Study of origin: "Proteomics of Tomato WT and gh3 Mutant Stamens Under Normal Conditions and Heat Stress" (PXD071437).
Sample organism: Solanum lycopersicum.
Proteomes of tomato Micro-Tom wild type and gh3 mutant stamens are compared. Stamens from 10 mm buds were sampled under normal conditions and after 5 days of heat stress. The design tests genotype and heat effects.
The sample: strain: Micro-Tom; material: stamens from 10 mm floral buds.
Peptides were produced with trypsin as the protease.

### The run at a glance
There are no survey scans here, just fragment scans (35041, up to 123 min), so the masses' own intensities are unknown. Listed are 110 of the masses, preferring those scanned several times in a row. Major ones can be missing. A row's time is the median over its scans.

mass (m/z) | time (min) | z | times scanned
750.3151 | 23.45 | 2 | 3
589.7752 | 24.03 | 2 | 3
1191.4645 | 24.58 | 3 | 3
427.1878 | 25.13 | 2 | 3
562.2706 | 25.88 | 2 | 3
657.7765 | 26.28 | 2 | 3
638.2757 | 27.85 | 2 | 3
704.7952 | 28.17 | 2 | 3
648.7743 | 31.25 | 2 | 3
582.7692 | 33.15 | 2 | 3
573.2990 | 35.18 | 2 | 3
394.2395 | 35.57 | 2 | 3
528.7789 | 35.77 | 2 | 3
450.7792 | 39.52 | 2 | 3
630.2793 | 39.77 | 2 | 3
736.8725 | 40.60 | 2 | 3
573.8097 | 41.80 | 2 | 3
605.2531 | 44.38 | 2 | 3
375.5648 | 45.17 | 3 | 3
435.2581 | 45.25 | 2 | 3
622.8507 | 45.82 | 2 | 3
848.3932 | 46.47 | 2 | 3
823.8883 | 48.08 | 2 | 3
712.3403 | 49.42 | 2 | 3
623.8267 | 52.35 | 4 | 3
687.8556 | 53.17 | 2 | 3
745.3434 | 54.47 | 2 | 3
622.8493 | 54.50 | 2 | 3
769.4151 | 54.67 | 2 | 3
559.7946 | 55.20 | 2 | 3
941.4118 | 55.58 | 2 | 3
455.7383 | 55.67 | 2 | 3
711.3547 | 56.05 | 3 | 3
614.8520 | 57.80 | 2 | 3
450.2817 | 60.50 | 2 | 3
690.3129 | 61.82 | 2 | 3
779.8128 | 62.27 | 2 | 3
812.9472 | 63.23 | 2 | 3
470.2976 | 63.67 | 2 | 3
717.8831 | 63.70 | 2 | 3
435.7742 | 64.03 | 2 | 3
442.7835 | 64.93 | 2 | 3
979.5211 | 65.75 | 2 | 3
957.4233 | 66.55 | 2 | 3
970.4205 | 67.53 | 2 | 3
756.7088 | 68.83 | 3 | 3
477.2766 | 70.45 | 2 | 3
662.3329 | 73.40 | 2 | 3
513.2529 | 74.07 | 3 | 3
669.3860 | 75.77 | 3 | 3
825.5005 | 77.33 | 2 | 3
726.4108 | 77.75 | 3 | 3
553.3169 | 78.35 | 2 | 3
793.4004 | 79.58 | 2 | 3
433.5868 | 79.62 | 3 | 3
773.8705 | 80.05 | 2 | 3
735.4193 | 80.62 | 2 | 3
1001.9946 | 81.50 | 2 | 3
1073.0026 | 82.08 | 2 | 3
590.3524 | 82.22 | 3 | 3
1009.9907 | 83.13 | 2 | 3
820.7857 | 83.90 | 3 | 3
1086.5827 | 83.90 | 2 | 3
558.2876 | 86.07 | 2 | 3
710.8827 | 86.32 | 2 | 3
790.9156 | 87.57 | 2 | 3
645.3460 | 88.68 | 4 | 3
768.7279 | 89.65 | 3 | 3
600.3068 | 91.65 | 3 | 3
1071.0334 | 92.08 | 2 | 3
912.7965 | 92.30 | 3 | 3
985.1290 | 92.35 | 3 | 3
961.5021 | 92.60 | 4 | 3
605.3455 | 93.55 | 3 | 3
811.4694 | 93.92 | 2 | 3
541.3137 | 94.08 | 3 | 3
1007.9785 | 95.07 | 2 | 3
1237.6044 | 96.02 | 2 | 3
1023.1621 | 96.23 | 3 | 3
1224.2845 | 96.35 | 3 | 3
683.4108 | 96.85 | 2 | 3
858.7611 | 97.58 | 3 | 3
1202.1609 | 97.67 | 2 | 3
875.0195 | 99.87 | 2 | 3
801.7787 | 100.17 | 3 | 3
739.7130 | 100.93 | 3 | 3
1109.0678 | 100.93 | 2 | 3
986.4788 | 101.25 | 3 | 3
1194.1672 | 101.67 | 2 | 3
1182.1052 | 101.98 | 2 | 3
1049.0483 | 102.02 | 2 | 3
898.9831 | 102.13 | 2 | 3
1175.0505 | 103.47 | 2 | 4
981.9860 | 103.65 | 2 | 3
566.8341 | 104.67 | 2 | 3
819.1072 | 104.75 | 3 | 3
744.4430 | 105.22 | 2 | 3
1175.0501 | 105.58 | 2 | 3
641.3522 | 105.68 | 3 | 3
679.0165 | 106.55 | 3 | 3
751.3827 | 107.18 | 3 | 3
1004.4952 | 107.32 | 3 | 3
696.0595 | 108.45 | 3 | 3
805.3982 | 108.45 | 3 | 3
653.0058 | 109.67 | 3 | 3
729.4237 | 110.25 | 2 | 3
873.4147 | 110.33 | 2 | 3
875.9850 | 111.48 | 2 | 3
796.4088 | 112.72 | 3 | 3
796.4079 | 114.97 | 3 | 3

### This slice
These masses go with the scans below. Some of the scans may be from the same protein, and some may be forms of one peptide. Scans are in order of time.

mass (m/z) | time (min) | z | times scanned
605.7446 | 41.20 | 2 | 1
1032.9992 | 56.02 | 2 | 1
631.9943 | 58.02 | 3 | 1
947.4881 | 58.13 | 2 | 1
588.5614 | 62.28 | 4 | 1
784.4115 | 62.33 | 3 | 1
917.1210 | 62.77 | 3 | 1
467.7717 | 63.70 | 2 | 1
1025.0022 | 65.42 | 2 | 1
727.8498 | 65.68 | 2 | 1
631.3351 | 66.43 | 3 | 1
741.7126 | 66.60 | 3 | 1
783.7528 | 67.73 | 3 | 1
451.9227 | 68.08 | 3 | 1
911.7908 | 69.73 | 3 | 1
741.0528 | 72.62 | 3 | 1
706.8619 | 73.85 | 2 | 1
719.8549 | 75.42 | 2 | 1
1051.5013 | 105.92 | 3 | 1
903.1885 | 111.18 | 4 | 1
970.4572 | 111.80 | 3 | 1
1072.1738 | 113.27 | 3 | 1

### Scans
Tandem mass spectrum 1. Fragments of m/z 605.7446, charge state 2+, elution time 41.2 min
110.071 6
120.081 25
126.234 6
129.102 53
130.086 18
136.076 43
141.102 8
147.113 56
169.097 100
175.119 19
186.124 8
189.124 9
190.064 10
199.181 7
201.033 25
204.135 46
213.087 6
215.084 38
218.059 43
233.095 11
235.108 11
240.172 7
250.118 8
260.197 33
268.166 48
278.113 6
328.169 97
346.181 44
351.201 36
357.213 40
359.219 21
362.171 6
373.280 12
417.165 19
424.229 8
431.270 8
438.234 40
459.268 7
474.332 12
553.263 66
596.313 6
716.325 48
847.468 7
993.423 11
Peak labels: nothing assigned
Proposed peptide: unknown

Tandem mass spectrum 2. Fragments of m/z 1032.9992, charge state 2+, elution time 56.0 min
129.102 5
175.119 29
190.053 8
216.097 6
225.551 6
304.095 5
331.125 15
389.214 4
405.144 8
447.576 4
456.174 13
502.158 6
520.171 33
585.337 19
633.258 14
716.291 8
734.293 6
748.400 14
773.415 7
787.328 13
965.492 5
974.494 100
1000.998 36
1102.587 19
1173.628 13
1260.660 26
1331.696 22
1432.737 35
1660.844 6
Peak labels:
y(8)	974.494
p-CH4SO++	1000.998
y(13)	1432.737
b(4)	520.171
y(1)	175.119
y(11)	1260.660
y(12)	1331.696
y(9)	1102.587
y(5)	585.337
internal NTD	331.125
b(5)	633.258
y(6)	748.400
b(4)-CH4SO	456.174
b(7)-H2O	787.328
y(10)	1173.628
b(1)	190.053
b(3)	405.144
b(6)-H2O	716.291
y(14)++	773.415
y(15)	1660.844
b(4)-H2O	502.158
internal NT	216.097
b(2)	304.095
y(3)	389.214
Proposed peptide: [Acetyl]-M[Oxidation]NTDITASAKPEYPVVDR
Reliability: very high, 99%

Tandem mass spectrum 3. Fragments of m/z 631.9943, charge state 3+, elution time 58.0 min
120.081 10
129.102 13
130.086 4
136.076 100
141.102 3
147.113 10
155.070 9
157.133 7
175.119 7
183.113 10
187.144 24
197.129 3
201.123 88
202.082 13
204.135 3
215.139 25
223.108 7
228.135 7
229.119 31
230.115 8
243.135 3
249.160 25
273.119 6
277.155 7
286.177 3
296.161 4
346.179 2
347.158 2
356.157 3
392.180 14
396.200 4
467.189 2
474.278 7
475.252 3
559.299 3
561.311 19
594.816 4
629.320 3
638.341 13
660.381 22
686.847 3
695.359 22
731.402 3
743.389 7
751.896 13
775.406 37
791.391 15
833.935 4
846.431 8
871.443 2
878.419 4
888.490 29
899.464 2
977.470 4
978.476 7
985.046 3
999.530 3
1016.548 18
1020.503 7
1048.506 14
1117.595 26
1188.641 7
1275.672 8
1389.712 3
Peak labels:
immonium Y	136.076
a(2)	201.123
y(7)	775.406
b(2)	229.119
y(8)	888.490
y(10)	1117.595
internal LY-CO	249.160
y(6)	660.381
y(13)++	695.359
y(5)	561.311
y(9)	1016.548
b(3)	392.180
y(12)++	638.341
y(1)-H2O	129.102
internal NS	202.082
y(14)++	751.896
y(1)	147.113
internal TQ	230.115
y(12)	1275.672
y(4)	474.278
internal IN	228.135
y(11)	1188.641
y(14)-NH3++	743.389
internal LY	277.155
internal NSA	273.119
y(1)-NH3	130.086
b(8)	878.419
y(11)++	594.816
y(13)-NH3++	686.847
y(10)++	559.299
y(9)-NH3	999.530
y(13)	1389.712
y(12)-H2O++	629.320
Proposed peptide: DLYINSATQIDVSGNRK
Reliability: very high, 99%

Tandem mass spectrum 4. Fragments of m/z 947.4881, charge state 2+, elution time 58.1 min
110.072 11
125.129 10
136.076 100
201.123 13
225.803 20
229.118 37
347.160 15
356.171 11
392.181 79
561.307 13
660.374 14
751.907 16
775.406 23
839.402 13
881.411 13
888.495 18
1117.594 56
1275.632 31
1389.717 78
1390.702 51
The same neutral mass as scan 3, at another charge and at about the same time. Shared peaks include scan 3's b(3), y(5), y(6), y(7), y(8), y(10), y(13) and y(14)++.
Peak labels:
immonium Y	136.076
b(3)	392.181
y(13)	1389.717
y(10)	1117.594
b(2)	229.118
y(7)	775.406
y(8)	888.495
y(14)++	751.907
y(6)	660.374
a(2)	201.123
y(5)	561.307
Proposed peptide: DLYINSATQIDVSGNRK
Reliability: very high, 99%

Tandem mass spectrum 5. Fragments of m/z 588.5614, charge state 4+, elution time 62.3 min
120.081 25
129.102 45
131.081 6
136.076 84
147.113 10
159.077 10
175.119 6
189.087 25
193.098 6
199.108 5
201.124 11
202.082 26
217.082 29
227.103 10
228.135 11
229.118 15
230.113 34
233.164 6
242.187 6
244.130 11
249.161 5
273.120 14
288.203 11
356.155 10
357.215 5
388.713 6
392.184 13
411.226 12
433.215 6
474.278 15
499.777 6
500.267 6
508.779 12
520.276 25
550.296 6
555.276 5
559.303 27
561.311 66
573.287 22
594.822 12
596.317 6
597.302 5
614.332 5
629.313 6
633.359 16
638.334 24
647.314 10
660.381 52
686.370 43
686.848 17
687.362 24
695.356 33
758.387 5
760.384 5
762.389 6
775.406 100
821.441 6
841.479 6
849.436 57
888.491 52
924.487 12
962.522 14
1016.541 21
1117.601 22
Against scan 4, the neutral mass is about 457.25 Da heavier. Shared peaks include scan 4's y(5), y(6), y(7), y(8) and y(10). Shifted by that mass: scan 4's b(2) to 686.370 (b(6) here), b(3) to 849.436 (b(7) here).
Peak labels:
y(7)	775.406
immonium Y	136.076
y(5)	561.311
b(7)	849.436
y(8)	888.491
y(6)	660.381
y(1)-H2O	129.102
b(6)	686.370
internal TQ	230.113
y(13)++	695.356
b(2)	217.082
y(10)++	559.303
internal NS	202.082
internal KDLY	520.276
a(2)	189.087
y(12)++	638.334
y(10)	1117.601
b(5)	573.287
y(9)	1016.541
y(13)-NH3++	686.848
internal DL	229.118
y(4)	474.278
internal NSA	273.120
b(8)	962.522
internal DLY	392.184
y(11)++	594.822
y(9)++	508.779
internal DL-CO	201.124
internal IN	228.135
internal KD	244.130
y(1)	147.113
internal SA	159.077
internal SA-CO	131.081
internal LK	242.187
y(9)-NH3++	500.267
y(10)-H2O++	550.296
y(9)-H2O++	499.777
a(7)	821.441
y(7)-NH3	758.387
b(5)-H2O	555.276
internal LKD	357.215
Proposed peptide: SELKDLYINSATQIDVSGNRK
Reliability: very high, 99%

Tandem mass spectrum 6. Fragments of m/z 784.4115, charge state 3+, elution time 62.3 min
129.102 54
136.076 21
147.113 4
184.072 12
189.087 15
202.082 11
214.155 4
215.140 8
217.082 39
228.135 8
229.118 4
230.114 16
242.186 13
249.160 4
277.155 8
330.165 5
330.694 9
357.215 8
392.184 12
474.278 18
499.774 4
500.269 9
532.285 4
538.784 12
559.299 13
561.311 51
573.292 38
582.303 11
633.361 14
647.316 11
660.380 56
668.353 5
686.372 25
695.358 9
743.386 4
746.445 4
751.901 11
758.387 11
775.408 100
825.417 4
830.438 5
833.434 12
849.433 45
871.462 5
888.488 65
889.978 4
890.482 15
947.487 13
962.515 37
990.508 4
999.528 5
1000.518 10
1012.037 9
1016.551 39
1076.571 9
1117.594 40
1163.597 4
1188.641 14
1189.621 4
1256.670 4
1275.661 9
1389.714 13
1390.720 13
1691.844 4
The same neutral mass as scan 5, in a different charge state and at about the same time. The peaks in common include scan 5's y(5), y(6), y(7), y(8), y(9), y(10), y(10)++ and y(13)++.
Peak labels:
y(7)	775.408
y(8)	888.488
y(6)	660.380
y(1)-H2O	129.102
y(5)	561.311
b(7)	849.433
y(10)	1117.594
b(2)	217.082
y(9)	1016.551
b(5)	573.292
b(8)	962.515
b(6)	686.372
immonium Y	136.076
y(4)	474.278
internal TQ	230.114
a(2)	189.087
y(11)	1188.641
y(10)++	559.299
y(17)++	947.487
y(13) 13C	1390.720
y(13)	1389.714
internal LK	242.186
y(15)++	833.434
b(9)++	538.784
internal NS-H2O	184.072
internal DLY	392.184
b(10)++	582.303
internal NS	202.082
y(7)-NH3	758.387
y(14)++	751.901
y(12)	1275.661
y(6)++	330.694
b(9)	1076.571
y(13)++	695.358
y(9)-NH3++	500.269
internal IN	228.135
internal LY	277.155
internal LKD	357.215
y(9)-NH3	999.528
y(8)-NH3	871.462
b(12)++	668.353
b(3)	330.165
y(1)	147.113
internal DL	229.118
b(10)	1163.597
internal LY-CO	249.160
y(14)-NH3++	743.386
y(16)++	889.978
b(15)	1691.844
y(9)-H2O++	499.774
Proposed peptide: SELKDLYINSATQIDVSGNRK
Reliability: very high, 99%

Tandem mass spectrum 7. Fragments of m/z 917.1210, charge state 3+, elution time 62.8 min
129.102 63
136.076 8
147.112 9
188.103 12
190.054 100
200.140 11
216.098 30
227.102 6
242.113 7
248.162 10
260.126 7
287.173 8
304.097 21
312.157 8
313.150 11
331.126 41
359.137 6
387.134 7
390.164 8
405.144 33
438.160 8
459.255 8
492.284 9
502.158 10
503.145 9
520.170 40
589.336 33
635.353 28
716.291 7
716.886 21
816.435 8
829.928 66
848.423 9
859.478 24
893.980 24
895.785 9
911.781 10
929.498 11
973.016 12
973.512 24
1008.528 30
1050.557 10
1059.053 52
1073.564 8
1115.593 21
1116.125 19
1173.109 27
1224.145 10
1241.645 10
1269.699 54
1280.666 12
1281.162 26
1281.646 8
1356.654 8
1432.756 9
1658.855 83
Relative to scan 2, this peptide measures about 684.36 Da heavier. Recurring here: that scan's b(1), b(2), b(3) and b(4). Shifted by that mass: that scan's y(1) to 859.478 (y(7) here), y(3) to 1073.564 (y(9) here), y(5) to 1269.699 (y(11) here), y(6) to 1432.756 (y(12) here), y(8) to 1658.855 (y(14) here).
Peak labels:
b(1)	190.054
y(14)	1658.855
y(14)++	829.928
y(1)-H2O	129.102
y(11)	1269.699
y(19)++	1059.053
internal NTD	331.126
b(4)	520.170
y(5)	589.336
b(3)	405.144
y(18)++	1008.528
internal NT	216.098
y(11)++	635.353
y(21)++	1173.109
y(23)++ 13C	1281.162
y(15)++	893.980
y(7)	859.478
y(17)++ 13C	973.512
y(20)++	1115.593
b(2)	304.097
y(12)++	716.886
y(17)++	973.016
y(23)++	1280.666
internal NT-CO	188.103
internal AK	200.140
y(16)++	929.498
b(4)-H2O	502.158
y(2)	248.162
y(19)-NH3++	1050.557
y(12)	1432.756
y(4)	492.284
p-CH4SO+++	895.785
y(1)	147.112
b(4)-NH3	503.145
immonium Y	136.076
internal PEY	390.164
y(9)	1073.564
internal SAK	287.173
b(3)-H2O	387.134
b(6)-H2O	716.291
internal TAS-H2O	242.113
internal TAS	260.126
internal PE	227.102
Proposed peptide: [Acetyl]-M[Oxidation]NTDITASAKPEYPVVDRNPPFTK
Reliability: very high, 99%

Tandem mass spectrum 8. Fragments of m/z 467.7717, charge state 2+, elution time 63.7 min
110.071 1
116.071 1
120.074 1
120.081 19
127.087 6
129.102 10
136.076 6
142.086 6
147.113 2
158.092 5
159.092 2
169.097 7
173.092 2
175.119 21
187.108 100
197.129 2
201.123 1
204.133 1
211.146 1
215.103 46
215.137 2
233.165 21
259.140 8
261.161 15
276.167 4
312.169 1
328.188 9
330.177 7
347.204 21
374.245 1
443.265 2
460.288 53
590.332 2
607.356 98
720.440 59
Peak labels:
a(2)	187.108
y(5)	607.356
y(6)	720.440
y(4)	460.288
b(2)	215.103
y(3)	347.204
internal IF-CO	233.165
y(1)	175.119
immonium F	120.081
internal IF	261.161
b(3)	328.188
y(2)-NH3	259.140
y(3)-NH3	330.177
y(1)-NH3	158.092
y(2)	276.167
y(5)-NH3	590.332
internal AT	173.092
y(4)-NH3	443.265
internal IFI	374.245
Proposed peptide: DVIFIATR
Reliability: very high, 99%

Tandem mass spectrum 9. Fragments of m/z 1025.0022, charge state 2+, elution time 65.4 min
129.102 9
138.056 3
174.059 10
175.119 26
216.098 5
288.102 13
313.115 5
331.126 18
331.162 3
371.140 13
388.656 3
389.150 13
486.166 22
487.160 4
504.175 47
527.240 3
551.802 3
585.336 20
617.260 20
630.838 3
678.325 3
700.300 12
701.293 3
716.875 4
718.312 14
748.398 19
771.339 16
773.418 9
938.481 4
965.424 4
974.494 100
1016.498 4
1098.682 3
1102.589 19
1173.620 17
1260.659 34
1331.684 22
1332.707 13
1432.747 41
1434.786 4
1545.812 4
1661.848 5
Relative to scan 2, the neutral mass is about 15.99 Da lighter. Shared peaks include scan 2's y(6), y(8), y(9), y(10), y(11), y(12), y(13) and y(14)++. Shifted by that mass: that scan's b(1) to 174.059, b(2) to 288.102, b(3) to 389.150, b(4) to 504.175, b(5) to 617.260.
Peak labels:
y(8)	974.494
b(4)	504.175
y(13)	1432.747
y(11)	1260.659
y(1)	175.119
y(12)	1331.684
b(4)-H2O	486.166
b(5)	617.260
y(5)	585.336
y(9)	1102.589
y(6)	748.398
internal NTD	331.126
y(10)	1173.620
b(7)-H2O	771.339
b(6)	718.312
b(2)	288.102
b(3)-H2O	371.140
b(3)	389.150
b(6)-H2O	700.300
b(1)	174.059
y(14)++	773.418
internal NT	216.098
internal NTD-H2O	313.115
y(17)++	938.481
p-NH3++	1016.498
y(13)++	716.875
y(14)	1545.812
y(11)++	630.838
internal TASA	331.162
y(9)++	551.802
Proposed peptide: [Acetyl]-MNTDITASAKPEYPVVDR
Reliability: very high, 99%

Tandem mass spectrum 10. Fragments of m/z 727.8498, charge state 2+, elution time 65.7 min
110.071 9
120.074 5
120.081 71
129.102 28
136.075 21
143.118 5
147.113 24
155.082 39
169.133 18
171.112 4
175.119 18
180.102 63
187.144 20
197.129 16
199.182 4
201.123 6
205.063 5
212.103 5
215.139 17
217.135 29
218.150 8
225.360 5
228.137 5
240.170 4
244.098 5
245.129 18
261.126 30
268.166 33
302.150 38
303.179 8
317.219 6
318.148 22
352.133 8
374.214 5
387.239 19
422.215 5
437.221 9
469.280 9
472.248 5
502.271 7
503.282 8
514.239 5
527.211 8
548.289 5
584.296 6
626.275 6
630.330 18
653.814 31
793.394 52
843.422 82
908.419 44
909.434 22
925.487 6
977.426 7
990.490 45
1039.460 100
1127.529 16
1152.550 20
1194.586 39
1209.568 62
Peak labels:
y(8)	843.422
immonium F	120.081
y(9)	990.490
y(11)	1194.586
b(2)	261.126
y(1)-H2O	129.102
y(1)	147.113
b(3)	318.148
b(2)-CH4SO	197.129
y(2)	218.150
internal PNEGE	527.211
internal M[Oxidation]GF	352.133
y(5)	503.282
internal PNEGEV	626.275
y(2)-NH3	201.123
y(3)	317.219
y(8)++	422.215
b(5)-CH4SO	548.289
Proposed peptide: LM[Oxidation]GFFPNEGEVAK
Reliability: high, 95%
Likely also present: FPGIMDYQQAGAR (2+, m/z 727.35): y(1) 175.119, b(2) 245.129, b(3) 302.150, y(3) 303.179, y(4) 374.214, y(5) 502.271, y(6) 630.330, y(7) 793.394, y(8) 908.419, y(9) 1039.460, y(10) 1152.550, y(11) 1209.568

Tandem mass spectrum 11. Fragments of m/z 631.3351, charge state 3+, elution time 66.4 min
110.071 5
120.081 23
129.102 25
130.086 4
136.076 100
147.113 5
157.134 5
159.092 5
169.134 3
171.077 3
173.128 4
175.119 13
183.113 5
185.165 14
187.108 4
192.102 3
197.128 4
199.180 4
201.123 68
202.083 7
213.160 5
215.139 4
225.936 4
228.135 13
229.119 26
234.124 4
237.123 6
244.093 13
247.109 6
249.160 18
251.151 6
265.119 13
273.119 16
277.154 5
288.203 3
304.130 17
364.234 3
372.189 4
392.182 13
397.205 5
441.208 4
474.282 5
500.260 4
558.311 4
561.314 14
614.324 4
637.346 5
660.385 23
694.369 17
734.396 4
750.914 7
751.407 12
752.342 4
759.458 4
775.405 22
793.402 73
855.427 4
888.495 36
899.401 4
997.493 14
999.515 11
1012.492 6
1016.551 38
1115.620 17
Peak labels:
immonium Y	136.076
a(2)	201.123
y(9)	1016.551
y(8)	888.495
b(2)	229.119
y(1)-H2O	129.102
y(6)	660.385
y(7)	775.405
internal LY-CO	249.160
y(13)++	694.369
y(10)	1115.620
internal NSA	273.119
y(5)	561.314
internal IN	228.135
b(3)	392.182
y(9)-NH3	999.515
internal NS	202.083
y(14)++	750.914
y(1)	147.113
internal LY	277.154
y(4)	474.282
y(12)++	637.346
y(9)-NH3++	500.260
y(10)++	558.311
internal NSAV	372.189
y(1)-NH3	130.086
internal VS	187.108
Proposed peptide: DLYINSAVQIDVSGNRK
Reliability: very high, 99%

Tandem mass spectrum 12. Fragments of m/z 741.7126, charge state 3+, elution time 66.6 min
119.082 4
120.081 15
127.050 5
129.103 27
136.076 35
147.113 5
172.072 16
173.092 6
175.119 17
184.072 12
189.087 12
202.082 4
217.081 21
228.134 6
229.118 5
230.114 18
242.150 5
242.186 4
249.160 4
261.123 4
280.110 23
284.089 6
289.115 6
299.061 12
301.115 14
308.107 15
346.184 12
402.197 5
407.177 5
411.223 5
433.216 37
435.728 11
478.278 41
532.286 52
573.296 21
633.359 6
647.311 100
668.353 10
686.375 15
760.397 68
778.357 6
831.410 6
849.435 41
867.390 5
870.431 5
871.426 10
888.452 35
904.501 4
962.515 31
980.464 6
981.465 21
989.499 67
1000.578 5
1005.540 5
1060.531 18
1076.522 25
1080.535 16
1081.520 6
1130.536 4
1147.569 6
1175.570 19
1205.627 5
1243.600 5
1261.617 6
Compared with scan 6, this peptide measures about 128.10 Da lighter. Shared peaks include that scan's b(2), b(5), b(6), b(7), b(8) and b(12)++. Shifted by that mass: that scan's y(4) to 346.184 (y(3) here), y(5) to 433.216 (y(4) here), y(6) to 532.286 (y(5) here), y(7) to 647.311 (y(6) here), y(8) to 760.397 (y(7) here).
Peak labels:
y(6)	647.311
y(7)	760.397
y(9)	989.499
y(5)	532.286
b(7)	849.435
y(4)	433.216
y(8)	888.452
immonium Y	136.076
b(8)	962.515
b(5)	573.296
b(2)	217.081
y(10)	1060.531
internal TQ	230.114
y(1)	175.119
internal GN	172.072
b(6)	686.375
y(3)	346.184
internal NS-H2O	184.072
a(2)	189.087
y(8)-H2O++	435.728
y(8)-NH3	871.426
b(12)++	668.353
y(12)	1261.617
internal AT	173.092
y(11)	1147.569
internal IN	228.134
y(8)-H2O	870.431
internal DL	229.118
internal QI	242.150
y(12)-H2O	1243.600
internal NS	202.082
y(11)-NH3	1130.536
internal LK	242.186
Proposed peptide: SELKDLYINSATQIDVSGNR
Reliability: very high, 99%

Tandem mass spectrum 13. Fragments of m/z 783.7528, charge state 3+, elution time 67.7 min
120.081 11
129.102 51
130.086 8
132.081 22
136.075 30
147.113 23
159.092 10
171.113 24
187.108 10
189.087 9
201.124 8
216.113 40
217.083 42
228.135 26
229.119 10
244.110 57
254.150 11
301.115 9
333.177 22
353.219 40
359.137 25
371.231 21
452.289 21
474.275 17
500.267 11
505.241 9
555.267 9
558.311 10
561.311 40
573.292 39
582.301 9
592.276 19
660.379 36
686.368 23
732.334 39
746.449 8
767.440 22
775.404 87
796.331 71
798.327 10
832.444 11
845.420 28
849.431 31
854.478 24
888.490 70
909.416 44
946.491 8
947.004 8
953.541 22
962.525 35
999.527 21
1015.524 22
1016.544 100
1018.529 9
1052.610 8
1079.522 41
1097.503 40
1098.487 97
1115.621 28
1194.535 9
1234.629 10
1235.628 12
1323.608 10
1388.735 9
Relative to scan 11, this peptide measures about 457.25 Da heavier. The peaks in common include that scan's y(4), y(5), y(6), y(7), y(8), y(9), y(10) and y(10)++. Shifted by that mass: that scan's b(2) to 686.368 (b(6) here), b(3) to 849.431 (b(7) here).
Peak labels:
y(9)	1016.544
y(7)	775.404
y(8)	888.490
y(1)-H2O	129.102
b(2)	217.083
y(5)	561.311
internal ELK-H2O	353.219
b(5)	573.292
y(6)	660.379
b(8)	962.525
b(7)	849.431
immonium Y	136.075
y(10)	1115.621
internal IN	228.135
internal AV	171.113
b(6)	686.368
y(1)	147.113
b(19)-NH3++	1015.524
internal ELK	371.231
y(9)-NH3	999.527
y(4)	474.275
b(11) 13C	1235.628
y(15)++	832.444
y(9)-NH3++	500.267
b(11)	1234.629
internal VS	187.108
y(10)++	558.311
internal DL	229.119
b(10)++	582.301
a(2)	189.087
b(5)-H2O	555.267
y(17)++	946.491
internal DL-CO	201.124
y(1)-NH3	130.086
Proposed peptide: SELKDLYINSAVQIDVSGNRK
Reliability: very high, 99%

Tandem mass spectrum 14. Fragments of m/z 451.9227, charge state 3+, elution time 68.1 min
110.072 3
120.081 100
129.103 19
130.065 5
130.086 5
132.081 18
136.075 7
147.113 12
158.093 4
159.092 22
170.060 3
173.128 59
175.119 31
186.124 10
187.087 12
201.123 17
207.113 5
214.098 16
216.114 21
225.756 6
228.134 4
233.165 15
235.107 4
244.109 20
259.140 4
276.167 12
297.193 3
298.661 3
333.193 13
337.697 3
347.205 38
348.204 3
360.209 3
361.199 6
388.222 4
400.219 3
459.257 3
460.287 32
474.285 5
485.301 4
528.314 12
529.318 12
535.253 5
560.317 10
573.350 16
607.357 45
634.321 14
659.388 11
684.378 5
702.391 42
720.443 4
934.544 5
Compared with scan 8, this peptide measures about 419.22 Da heavier. Recurring here: scan 8's y(1), y(2), y(3), y(4), y(5) and y(6). Shifted by that mass: that scan's b(2) to 634.321 (b(6) here).
Peak labels:
immonium F	120.081
y(5)	607.357
y(3)	347.205
y(4)	460.287
y(1)	175.119
b(6)	634.321
y(2)	276.167
internal GK	186.124
b(5)	535.253
y(8)	934.544
a(2)	207.113
y(6)	720.443
y(1)-NH3	158.093
y(2)-NH3	259.140
b(2)	235.107
internal GKDV	400.219
y(8)-NH3++	459.257
Proposed peptide: FSGKDVIFIATR
Reliability: very high, 99%

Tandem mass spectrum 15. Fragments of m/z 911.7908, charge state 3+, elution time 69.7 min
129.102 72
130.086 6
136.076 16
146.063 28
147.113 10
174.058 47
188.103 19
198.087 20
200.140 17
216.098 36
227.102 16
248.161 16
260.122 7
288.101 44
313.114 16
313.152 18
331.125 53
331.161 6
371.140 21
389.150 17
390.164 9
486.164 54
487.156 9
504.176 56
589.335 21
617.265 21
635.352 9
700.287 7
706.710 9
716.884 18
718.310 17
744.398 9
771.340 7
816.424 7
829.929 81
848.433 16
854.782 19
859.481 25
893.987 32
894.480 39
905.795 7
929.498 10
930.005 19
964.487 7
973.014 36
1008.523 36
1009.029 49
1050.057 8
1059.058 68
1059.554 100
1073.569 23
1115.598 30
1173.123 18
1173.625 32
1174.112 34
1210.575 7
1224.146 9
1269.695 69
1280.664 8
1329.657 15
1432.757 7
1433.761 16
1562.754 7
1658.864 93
Against scan 7, the neutral mass is about 15.99 Da lighter. Shared peaks include scan 7's y(15)++, y(16)++, y(17)++, y(18)++, y(19)++, y(20)++, y(21)++ and y(23)++. Moved by the same mass: scan 7's b(1) to 174.058, b(2) to 288.101, b(3) to 389.150, b(4) to 504.176.
Peak labels:
y(19)++ 13C	1059.554
y(14)	1658.864
y(14)++	829.929
y(1)-H2O	129.102
y(11)	1269.695
y(19)++	1059.058
b(4)	504.176
b(4)-H2O	486.164
internal NTD	331.125
y(18)++ 13C	1009.029
b(1)	174.058
b(2)	288.101
y(17)++	973.014
internal NT	216.098
y(18)++	1008.523
y(21)++ 13C	1173.625
y(15)++	893.987
y(20)++	1115.598
a(1)	146.063
y(7)	859.481
y(9)	1073.569
b(3)-H2O	371.140
b(5)	617.265
y(5)	589.335
internal NT-H2O	198.087
y(16)++ 13C	930.005
internal NT-CO	188.103
y(21)++	1173.123
y(12)++	716.884
internal AK	200.140
b(3)	389.150
b(6)	718.310
internal NTD-H2O	313.114
internal PE	227.102
immonium Y	136.076
y(2)	248.161
y(1)	147.113
y(16)++	929.498
b(4)-NH3	487.156
y(11)++	635.352
internal PEY	390.164
y(23)++	1280.664
y(19)-H2O++	1050.057
internal TAS	260.122
y(12)	1432.757
b(7)-H2O	771.340
p-H2O+++	905.795
internal TASA	331.161
y(1)-NH3	130.086
Proposed peptide: [Acetyl]-MNTDITASAKPEYPVVDRNPPFTK
Reliability: very high, 99%

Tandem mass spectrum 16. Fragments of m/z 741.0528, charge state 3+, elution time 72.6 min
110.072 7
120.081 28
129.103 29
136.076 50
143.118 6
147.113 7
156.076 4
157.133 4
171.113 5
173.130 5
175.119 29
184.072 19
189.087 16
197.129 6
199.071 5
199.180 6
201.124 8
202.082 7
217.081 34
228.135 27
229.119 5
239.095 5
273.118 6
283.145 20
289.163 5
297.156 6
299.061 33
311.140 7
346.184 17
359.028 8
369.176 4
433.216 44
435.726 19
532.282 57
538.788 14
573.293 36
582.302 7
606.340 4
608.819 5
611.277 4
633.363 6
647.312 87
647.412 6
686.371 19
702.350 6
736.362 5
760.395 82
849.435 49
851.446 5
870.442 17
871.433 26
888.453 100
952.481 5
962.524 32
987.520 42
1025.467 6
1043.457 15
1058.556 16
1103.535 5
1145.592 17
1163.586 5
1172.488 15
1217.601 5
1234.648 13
Against scan 13, this peptide measures about 128.10 Da lighter. Shared peaks include scan 13's b(2), b(5), b(6), b(7), b(8), b(10)++ and b(11). Moved by the same mass: that scan's y(4) to 346.184 (y(3) here), y(5) to 433.216 (y(4) here), y(6) to 532.282 (y(5) here), y(7) to 647.312 (y(6) here), y(8) to 760.395 (y(7) here).
Peak labels:
y(8)	888.453
y(6)	647.312
y(7)	760.395
y(5)	532.282
immonium Y	136.076
b(7)	849.435
y(4)	433.216
y(9)	987.520
b(5)	573.293
b(2)	217.081
b(8)	962.524
y(1)	175.119
internal IN	228.135
y(8)-NH3	871.433
b(6)	686.371
y(8)-H2O++	435.726
internal NS-H2O	184.072
y(11)	1145.592
y(3)	346.184
y(8)-H2O	870.442
a(2)	189.087
y(10)	1058.556
b(9)++	538.788
b(11)	1234.648
internal DL-CO	201.124
b(10)++	582.302
internal NS	202.082
internal AV-CO	143.118
internal NSA	273.118
b(10)	1163.586
b(11)-NH3	1217.601
internal DL	229.119
b(11)-H2O++	608.819
b(2)-H2O	199.071
y(2)	289.163
internal AV	171.113
Proposed peptide: SELKDLYINSAVQIDVSGNR
Reliability: very high, 99%

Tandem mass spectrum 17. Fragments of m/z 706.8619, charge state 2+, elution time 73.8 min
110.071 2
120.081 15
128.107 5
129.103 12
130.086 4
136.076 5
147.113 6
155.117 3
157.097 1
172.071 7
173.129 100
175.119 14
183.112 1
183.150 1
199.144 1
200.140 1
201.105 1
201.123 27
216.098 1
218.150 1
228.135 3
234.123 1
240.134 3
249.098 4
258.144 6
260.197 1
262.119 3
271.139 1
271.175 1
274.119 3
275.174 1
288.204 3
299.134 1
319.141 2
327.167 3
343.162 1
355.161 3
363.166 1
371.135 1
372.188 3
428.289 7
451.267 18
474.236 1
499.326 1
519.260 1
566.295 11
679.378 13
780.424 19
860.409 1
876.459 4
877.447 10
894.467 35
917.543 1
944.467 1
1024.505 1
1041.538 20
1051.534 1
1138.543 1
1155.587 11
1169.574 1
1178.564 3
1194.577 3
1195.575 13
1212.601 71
Peak labels:
a(2)	173.129
y(10)	1212.601
y(7)	894.467
b(2)	201.123
y(8)	1041.538
y(6)	780.424
y(3)	451.267
immonium F	120.081
y(1)	175.119
y(10)-NH3	1195.575
y(5)	679.378
internal VG-CO	129.103
y(4)	566.295
y(9)	1155.587
y(7)-NH3	877.447
internal GN	172.071
b(3)	258.144
immonium Y	136.076
y(7)-H2O	876.459
internal NF	262.119
b(4)-NH3	355.161
b(3)-H2O	240.134
b(4)	372.188
y(2)	288.204
internal GNF	319.141
b(2)-H2O	183.112
internal NT	216.098
internal NF-CO	234.123
internal VGN	271.139
y(8)-NH3	1024.505
y(2)-NH3	271.175
internal VG	157.097
internal FNT	363.166
b(5)	519.260
Proposed peptide: TVGNFNTLDYLR
Reliability: very high, 99%

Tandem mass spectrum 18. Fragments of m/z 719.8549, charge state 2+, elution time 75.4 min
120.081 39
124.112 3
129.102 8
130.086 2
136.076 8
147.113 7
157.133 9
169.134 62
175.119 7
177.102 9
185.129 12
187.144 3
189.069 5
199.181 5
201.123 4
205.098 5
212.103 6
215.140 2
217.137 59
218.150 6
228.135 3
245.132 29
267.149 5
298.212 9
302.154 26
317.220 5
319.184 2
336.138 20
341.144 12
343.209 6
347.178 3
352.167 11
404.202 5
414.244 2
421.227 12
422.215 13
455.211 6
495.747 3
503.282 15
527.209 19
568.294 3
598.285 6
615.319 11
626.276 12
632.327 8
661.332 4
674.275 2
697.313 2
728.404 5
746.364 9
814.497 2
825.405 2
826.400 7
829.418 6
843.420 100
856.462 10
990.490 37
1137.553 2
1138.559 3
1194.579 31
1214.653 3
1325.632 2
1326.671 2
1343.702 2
Relative to scan 10, this peptide measures about 15.99 Da lighter. Shared peaks include scan 10's y(1), y(2), y(3), y(5), y(8), y(8)++, y(9) and y(11). Shifted by that mass: scan 10's b(2) to 245.132, b(3) to 302.154.
Peak labels:
y(8)	843.420
a(2)	217.137
immonium F	120.081
y(9)	990.490
y(11)	1194.579
b(2)	245.132
b(3)	302.154
internal MGF	336.138
internal PNEGE	527.209
y(5)	503.282
y(8)++	422.215
internal PNEGEV	626.276
internal PNE	341.144
internal GFF	352.167
internal GF-CO	177.102
y(7)	746.364
y(1)-H2O	129.102
y(6)	632.327
y(1)	147.113
y(8)-NH3	826.400
internal PN	212.103
y(2)	218.150
internal MG	189.069
y(3)	317.220
internal GF	205.098
y(2)-NH3	201.123
y(10) 13C	1138.559
y(9)++	495.747
y(10)	1137.553
y(8)-H2O	825.405
y(12)	1325.632
y(1)-NH3	130.086
Proposed peptide: LMGFFPNEGEVAK
Reliability: very high, 99%

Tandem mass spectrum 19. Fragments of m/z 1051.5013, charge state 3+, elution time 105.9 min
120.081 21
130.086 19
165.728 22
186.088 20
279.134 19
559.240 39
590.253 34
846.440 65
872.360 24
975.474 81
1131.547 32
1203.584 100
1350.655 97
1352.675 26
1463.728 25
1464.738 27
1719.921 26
Peak labels:
y(10)	1203.584
y(11)	1350.655
y(8)	975.474
y(7)	846.440
b(5)	559.240
y(12) 13C	1464.738
y(12)	1463.728
b(8)	872.360
immonium F	120.081
internal GQ	186.088
y(1)-NH3	130.086
Proposed peptide: DKDAEPSEFEVSVGQALFDLENTNQELK
Reliability: high, 90%

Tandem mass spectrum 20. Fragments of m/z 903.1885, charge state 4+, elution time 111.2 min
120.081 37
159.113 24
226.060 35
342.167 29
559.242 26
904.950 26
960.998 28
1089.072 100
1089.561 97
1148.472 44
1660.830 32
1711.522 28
Peak labels:
y(19)++	1089.072
b(10)	1148.472
immonium F	120.081
y(14)	1660.830
y(16)++	960.998
b(5)	559.242
Proposed peptide: DKDAEPSEFEVSVGQALFDLENTNQELKSELK
Reliability: low, 60%

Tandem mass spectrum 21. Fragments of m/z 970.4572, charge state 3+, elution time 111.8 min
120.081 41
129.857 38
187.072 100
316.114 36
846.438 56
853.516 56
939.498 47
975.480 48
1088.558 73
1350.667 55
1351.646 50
Relative to scan 19, this peptide measures about 243.13 Da lighter. Recurring here: scan 19's y(7), y(8) and y(11). Moved by the same mass: scan 19's b(5) to 316.114 (b(3) here).
Peak labels:
b(2)	187.072
y(9)	1088.558
y(7)	846.438
y(11)	1350.667
y(8)	975.480
immonium F	120.081
b(3)	316.114
Proposed peptide: DAEPSEFEVSVGQALFDLENTNQELK
Reliability: low, 60%

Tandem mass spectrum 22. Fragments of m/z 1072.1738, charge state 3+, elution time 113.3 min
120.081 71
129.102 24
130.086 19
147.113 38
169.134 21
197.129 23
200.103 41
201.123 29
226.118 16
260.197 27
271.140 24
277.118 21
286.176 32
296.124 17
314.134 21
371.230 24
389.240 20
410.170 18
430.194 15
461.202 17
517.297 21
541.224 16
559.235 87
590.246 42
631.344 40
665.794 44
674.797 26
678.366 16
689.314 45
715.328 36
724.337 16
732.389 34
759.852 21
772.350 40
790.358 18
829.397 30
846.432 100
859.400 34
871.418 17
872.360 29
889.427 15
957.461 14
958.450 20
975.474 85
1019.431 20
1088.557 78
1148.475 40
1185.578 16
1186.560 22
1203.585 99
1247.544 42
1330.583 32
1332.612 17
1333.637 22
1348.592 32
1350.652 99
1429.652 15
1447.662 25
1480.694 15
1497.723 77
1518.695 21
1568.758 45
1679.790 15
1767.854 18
Peak labels:
y(7)	846.432
y(10)	1203.585
y(11)	1350.652
b(5)	559.235
y(8)	975.474
y(9)	1088.557
y(12)	1497.723
immonium F	120.081
internal PSEFEV	689.314
y(13)	1568.758
b(12)-H2O++	665.794
b(11)	1247.544
internal PSEFE	590.246
internal AQ	200.103
y(5)	631.344
b(10)	1148.475
y(1)	147.113
b(13)-H2O++	715.328
y(6)	732.389
b(16)++	859.400
b(12)-H2O	1330.583
b(12)	1348.592
y(7)-NH3	829.397
b(8)	872.360
internal VT	201.123
y(2)	260.197
b(12)++	674.797
b(13)	1447.662
y(3)-H2O	371.230
y(1)-H2O	129.102
internal AQA	271.140
y(11)-NH3	1333.637
y(10)-NH3	1186.560
y(4)	517.297
internal EPS	314.134
b(14)	1518.695
internal EF	277.118
b(14)++	759.852
y(3)	389.240
b(9)	1019.431
y(8)-NH3	958.450
y(1)-NH3	130.086
y(15)	1767.854
internal FFD	410.170
internal PSEF	461.202
internal EPS-H2O	296.124
b(5)-H2O	541.224
b(13)++	724.337
b(2)-H2O	226.118
y(10)-H2O	1185.578
y(12)-NH3	1480.694
y(14)-NH3	1679.790
b(4)	430.194
b(13)-H2O	1429.652
y(8)-H2O	957.461
Proposed peptide: DKDAEPSEFEVTVAQAFFDLENTNQELK
Reliability: very high, 99%

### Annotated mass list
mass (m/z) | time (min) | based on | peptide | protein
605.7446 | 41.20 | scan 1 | unassigned | -
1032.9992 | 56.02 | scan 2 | [Acetyl]-M[Oxidation]NTDITASAKPEYPVVDR | NADH-ubiquinone oxidoreductase 21kDa subunit N-terminal domain-containing protein (A0A3Q7HFV9)
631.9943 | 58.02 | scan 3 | DLYINSATQIDVSGNRK | a variant or close relative of 40S ribosomal protein S7 (A0A3Q7FW72)
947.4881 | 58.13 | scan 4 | DLYINSATQIDVSGNRK | a variant or close relative of 40S ribosomal protein S7 (A0A3Q7FW72)
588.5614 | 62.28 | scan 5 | SELKDLYINSATQIDVSGNRK | a variant or close relative of 40S ribosomal protein S7 (A0A3Q7FW72)
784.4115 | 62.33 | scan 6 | SELKDLYINSATQIDVSGNRK | a variant or close relative of 40S ribosomal protein S7 (A0A3Q7FW72)
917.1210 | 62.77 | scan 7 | [Acetyl]-M[Oxidation]NTDITASAKPEYPVVDRNPPFTK | NADH-ubiquinone oxidoreductase 21kDa subunit N-terminal domain-containing protein (A0A3Q7HFV9)
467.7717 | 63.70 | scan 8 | DVIFIATR | 40S ribosomal protein S7 (A0A3Q7FW72)
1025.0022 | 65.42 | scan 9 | [Acetyl]-MNTDITASAKPEYPVVDR | NADH-ubiquinone oxidoreductase 21kDa subunit N-terminal domain-containing protein (A0A3Q7HFV9)
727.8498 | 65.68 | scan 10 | LM[Oxidation]GFFPNEGEVAK | NADH-ubiquinone oxidoreductase 21kDa subunit N-terminal domain-containing protein (A0A3Q7HFV9)
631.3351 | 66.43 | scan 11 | DLYINSAVQIDVSGNRK | 40S ribosomal protein S7 (A0A3Q7FW72)
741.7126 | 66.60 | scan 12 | SELKDLYINSATQIDVSGNR | a variant or close relative of 40S ribosomal protein S7 (A0A3Q7FW72)
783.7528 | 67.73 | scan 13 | SELKDLYINSAVQIDVSGNRK | 40S ribosomal protein S7 (A0A3Q7FW72)
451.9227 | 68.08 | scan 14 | FSGKDVIFIATR | 40S ribosomal protein S7 (A0A3Q7FW72)
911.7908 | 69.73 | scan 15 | [Acetyl]-MNTDITASAKPEYPVVDRNPPFTK | NADH-ubiquinone oxidoreductase 21kDa subunit N-terminal domain-containing protein (A0A3Q7HFV9)
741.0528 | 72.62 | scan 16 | SELKDLYINSAVQIDVSGNR | 40S ribosomal protein S7 (A0A3Q7FW72)
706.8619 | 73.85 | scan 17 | TVGNFNTLDYLR | NADH-ubiquinone oxidoreductase 21kDa subunit N-terminal domain-containing protein (A0A3Q7HFV9)
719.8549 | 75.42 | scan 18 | LMGFFPNEGEVAK | NADH-ubiquinone oxidoreductase 21kDa subunit N-terminal domain-containing protein (A0A3Q7HFV9)
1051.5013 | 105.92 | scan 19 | DKDAEPSEFEVSVGQALFDLENTNQELK | 40S ribosomal protein S7 (A0A3Q7FW72)
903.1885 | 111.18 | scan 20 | DKDAEPSEFEVSVGQALFDLENTNQELKSELK (uncertain) | 40S ribosomal protein S7 (A0A3Q7FW72), if the peptide is right
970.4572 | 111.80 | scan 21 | DAEPSEFEVSVGQALFDLENTNQELK (uncertain) | 40S ribosomal protein S7 (A0A3Q7FW72), if the peptide is right
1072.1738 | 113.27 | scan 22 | DKDAEPSEFEVTVAQAFFDLENTNQELK | a variant or close relative of 40S ribosomal protein S7 (A0A3Q7FW72)

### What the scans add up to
- Scans 2, 7, 9, 10, 15, 17 and 18: 4 peptides of NADH-ubiquinone oxidoreductase 21kDa subunit N-terminal domain-containing protein (LOC101260659, A0A3Q7HFV9). These scans cover residues 1-36 and 85-97 of its 102 residues.
- Scans 3, 4, 5, 6, 8, 11, 12, 13, 14, 16, 19 and 22: 10 peptides of 40S ribosomal protein S7 (LOC101255184, A0A3Q7FW72) or of its close relatives. Scans 20 and 21 may belong here too.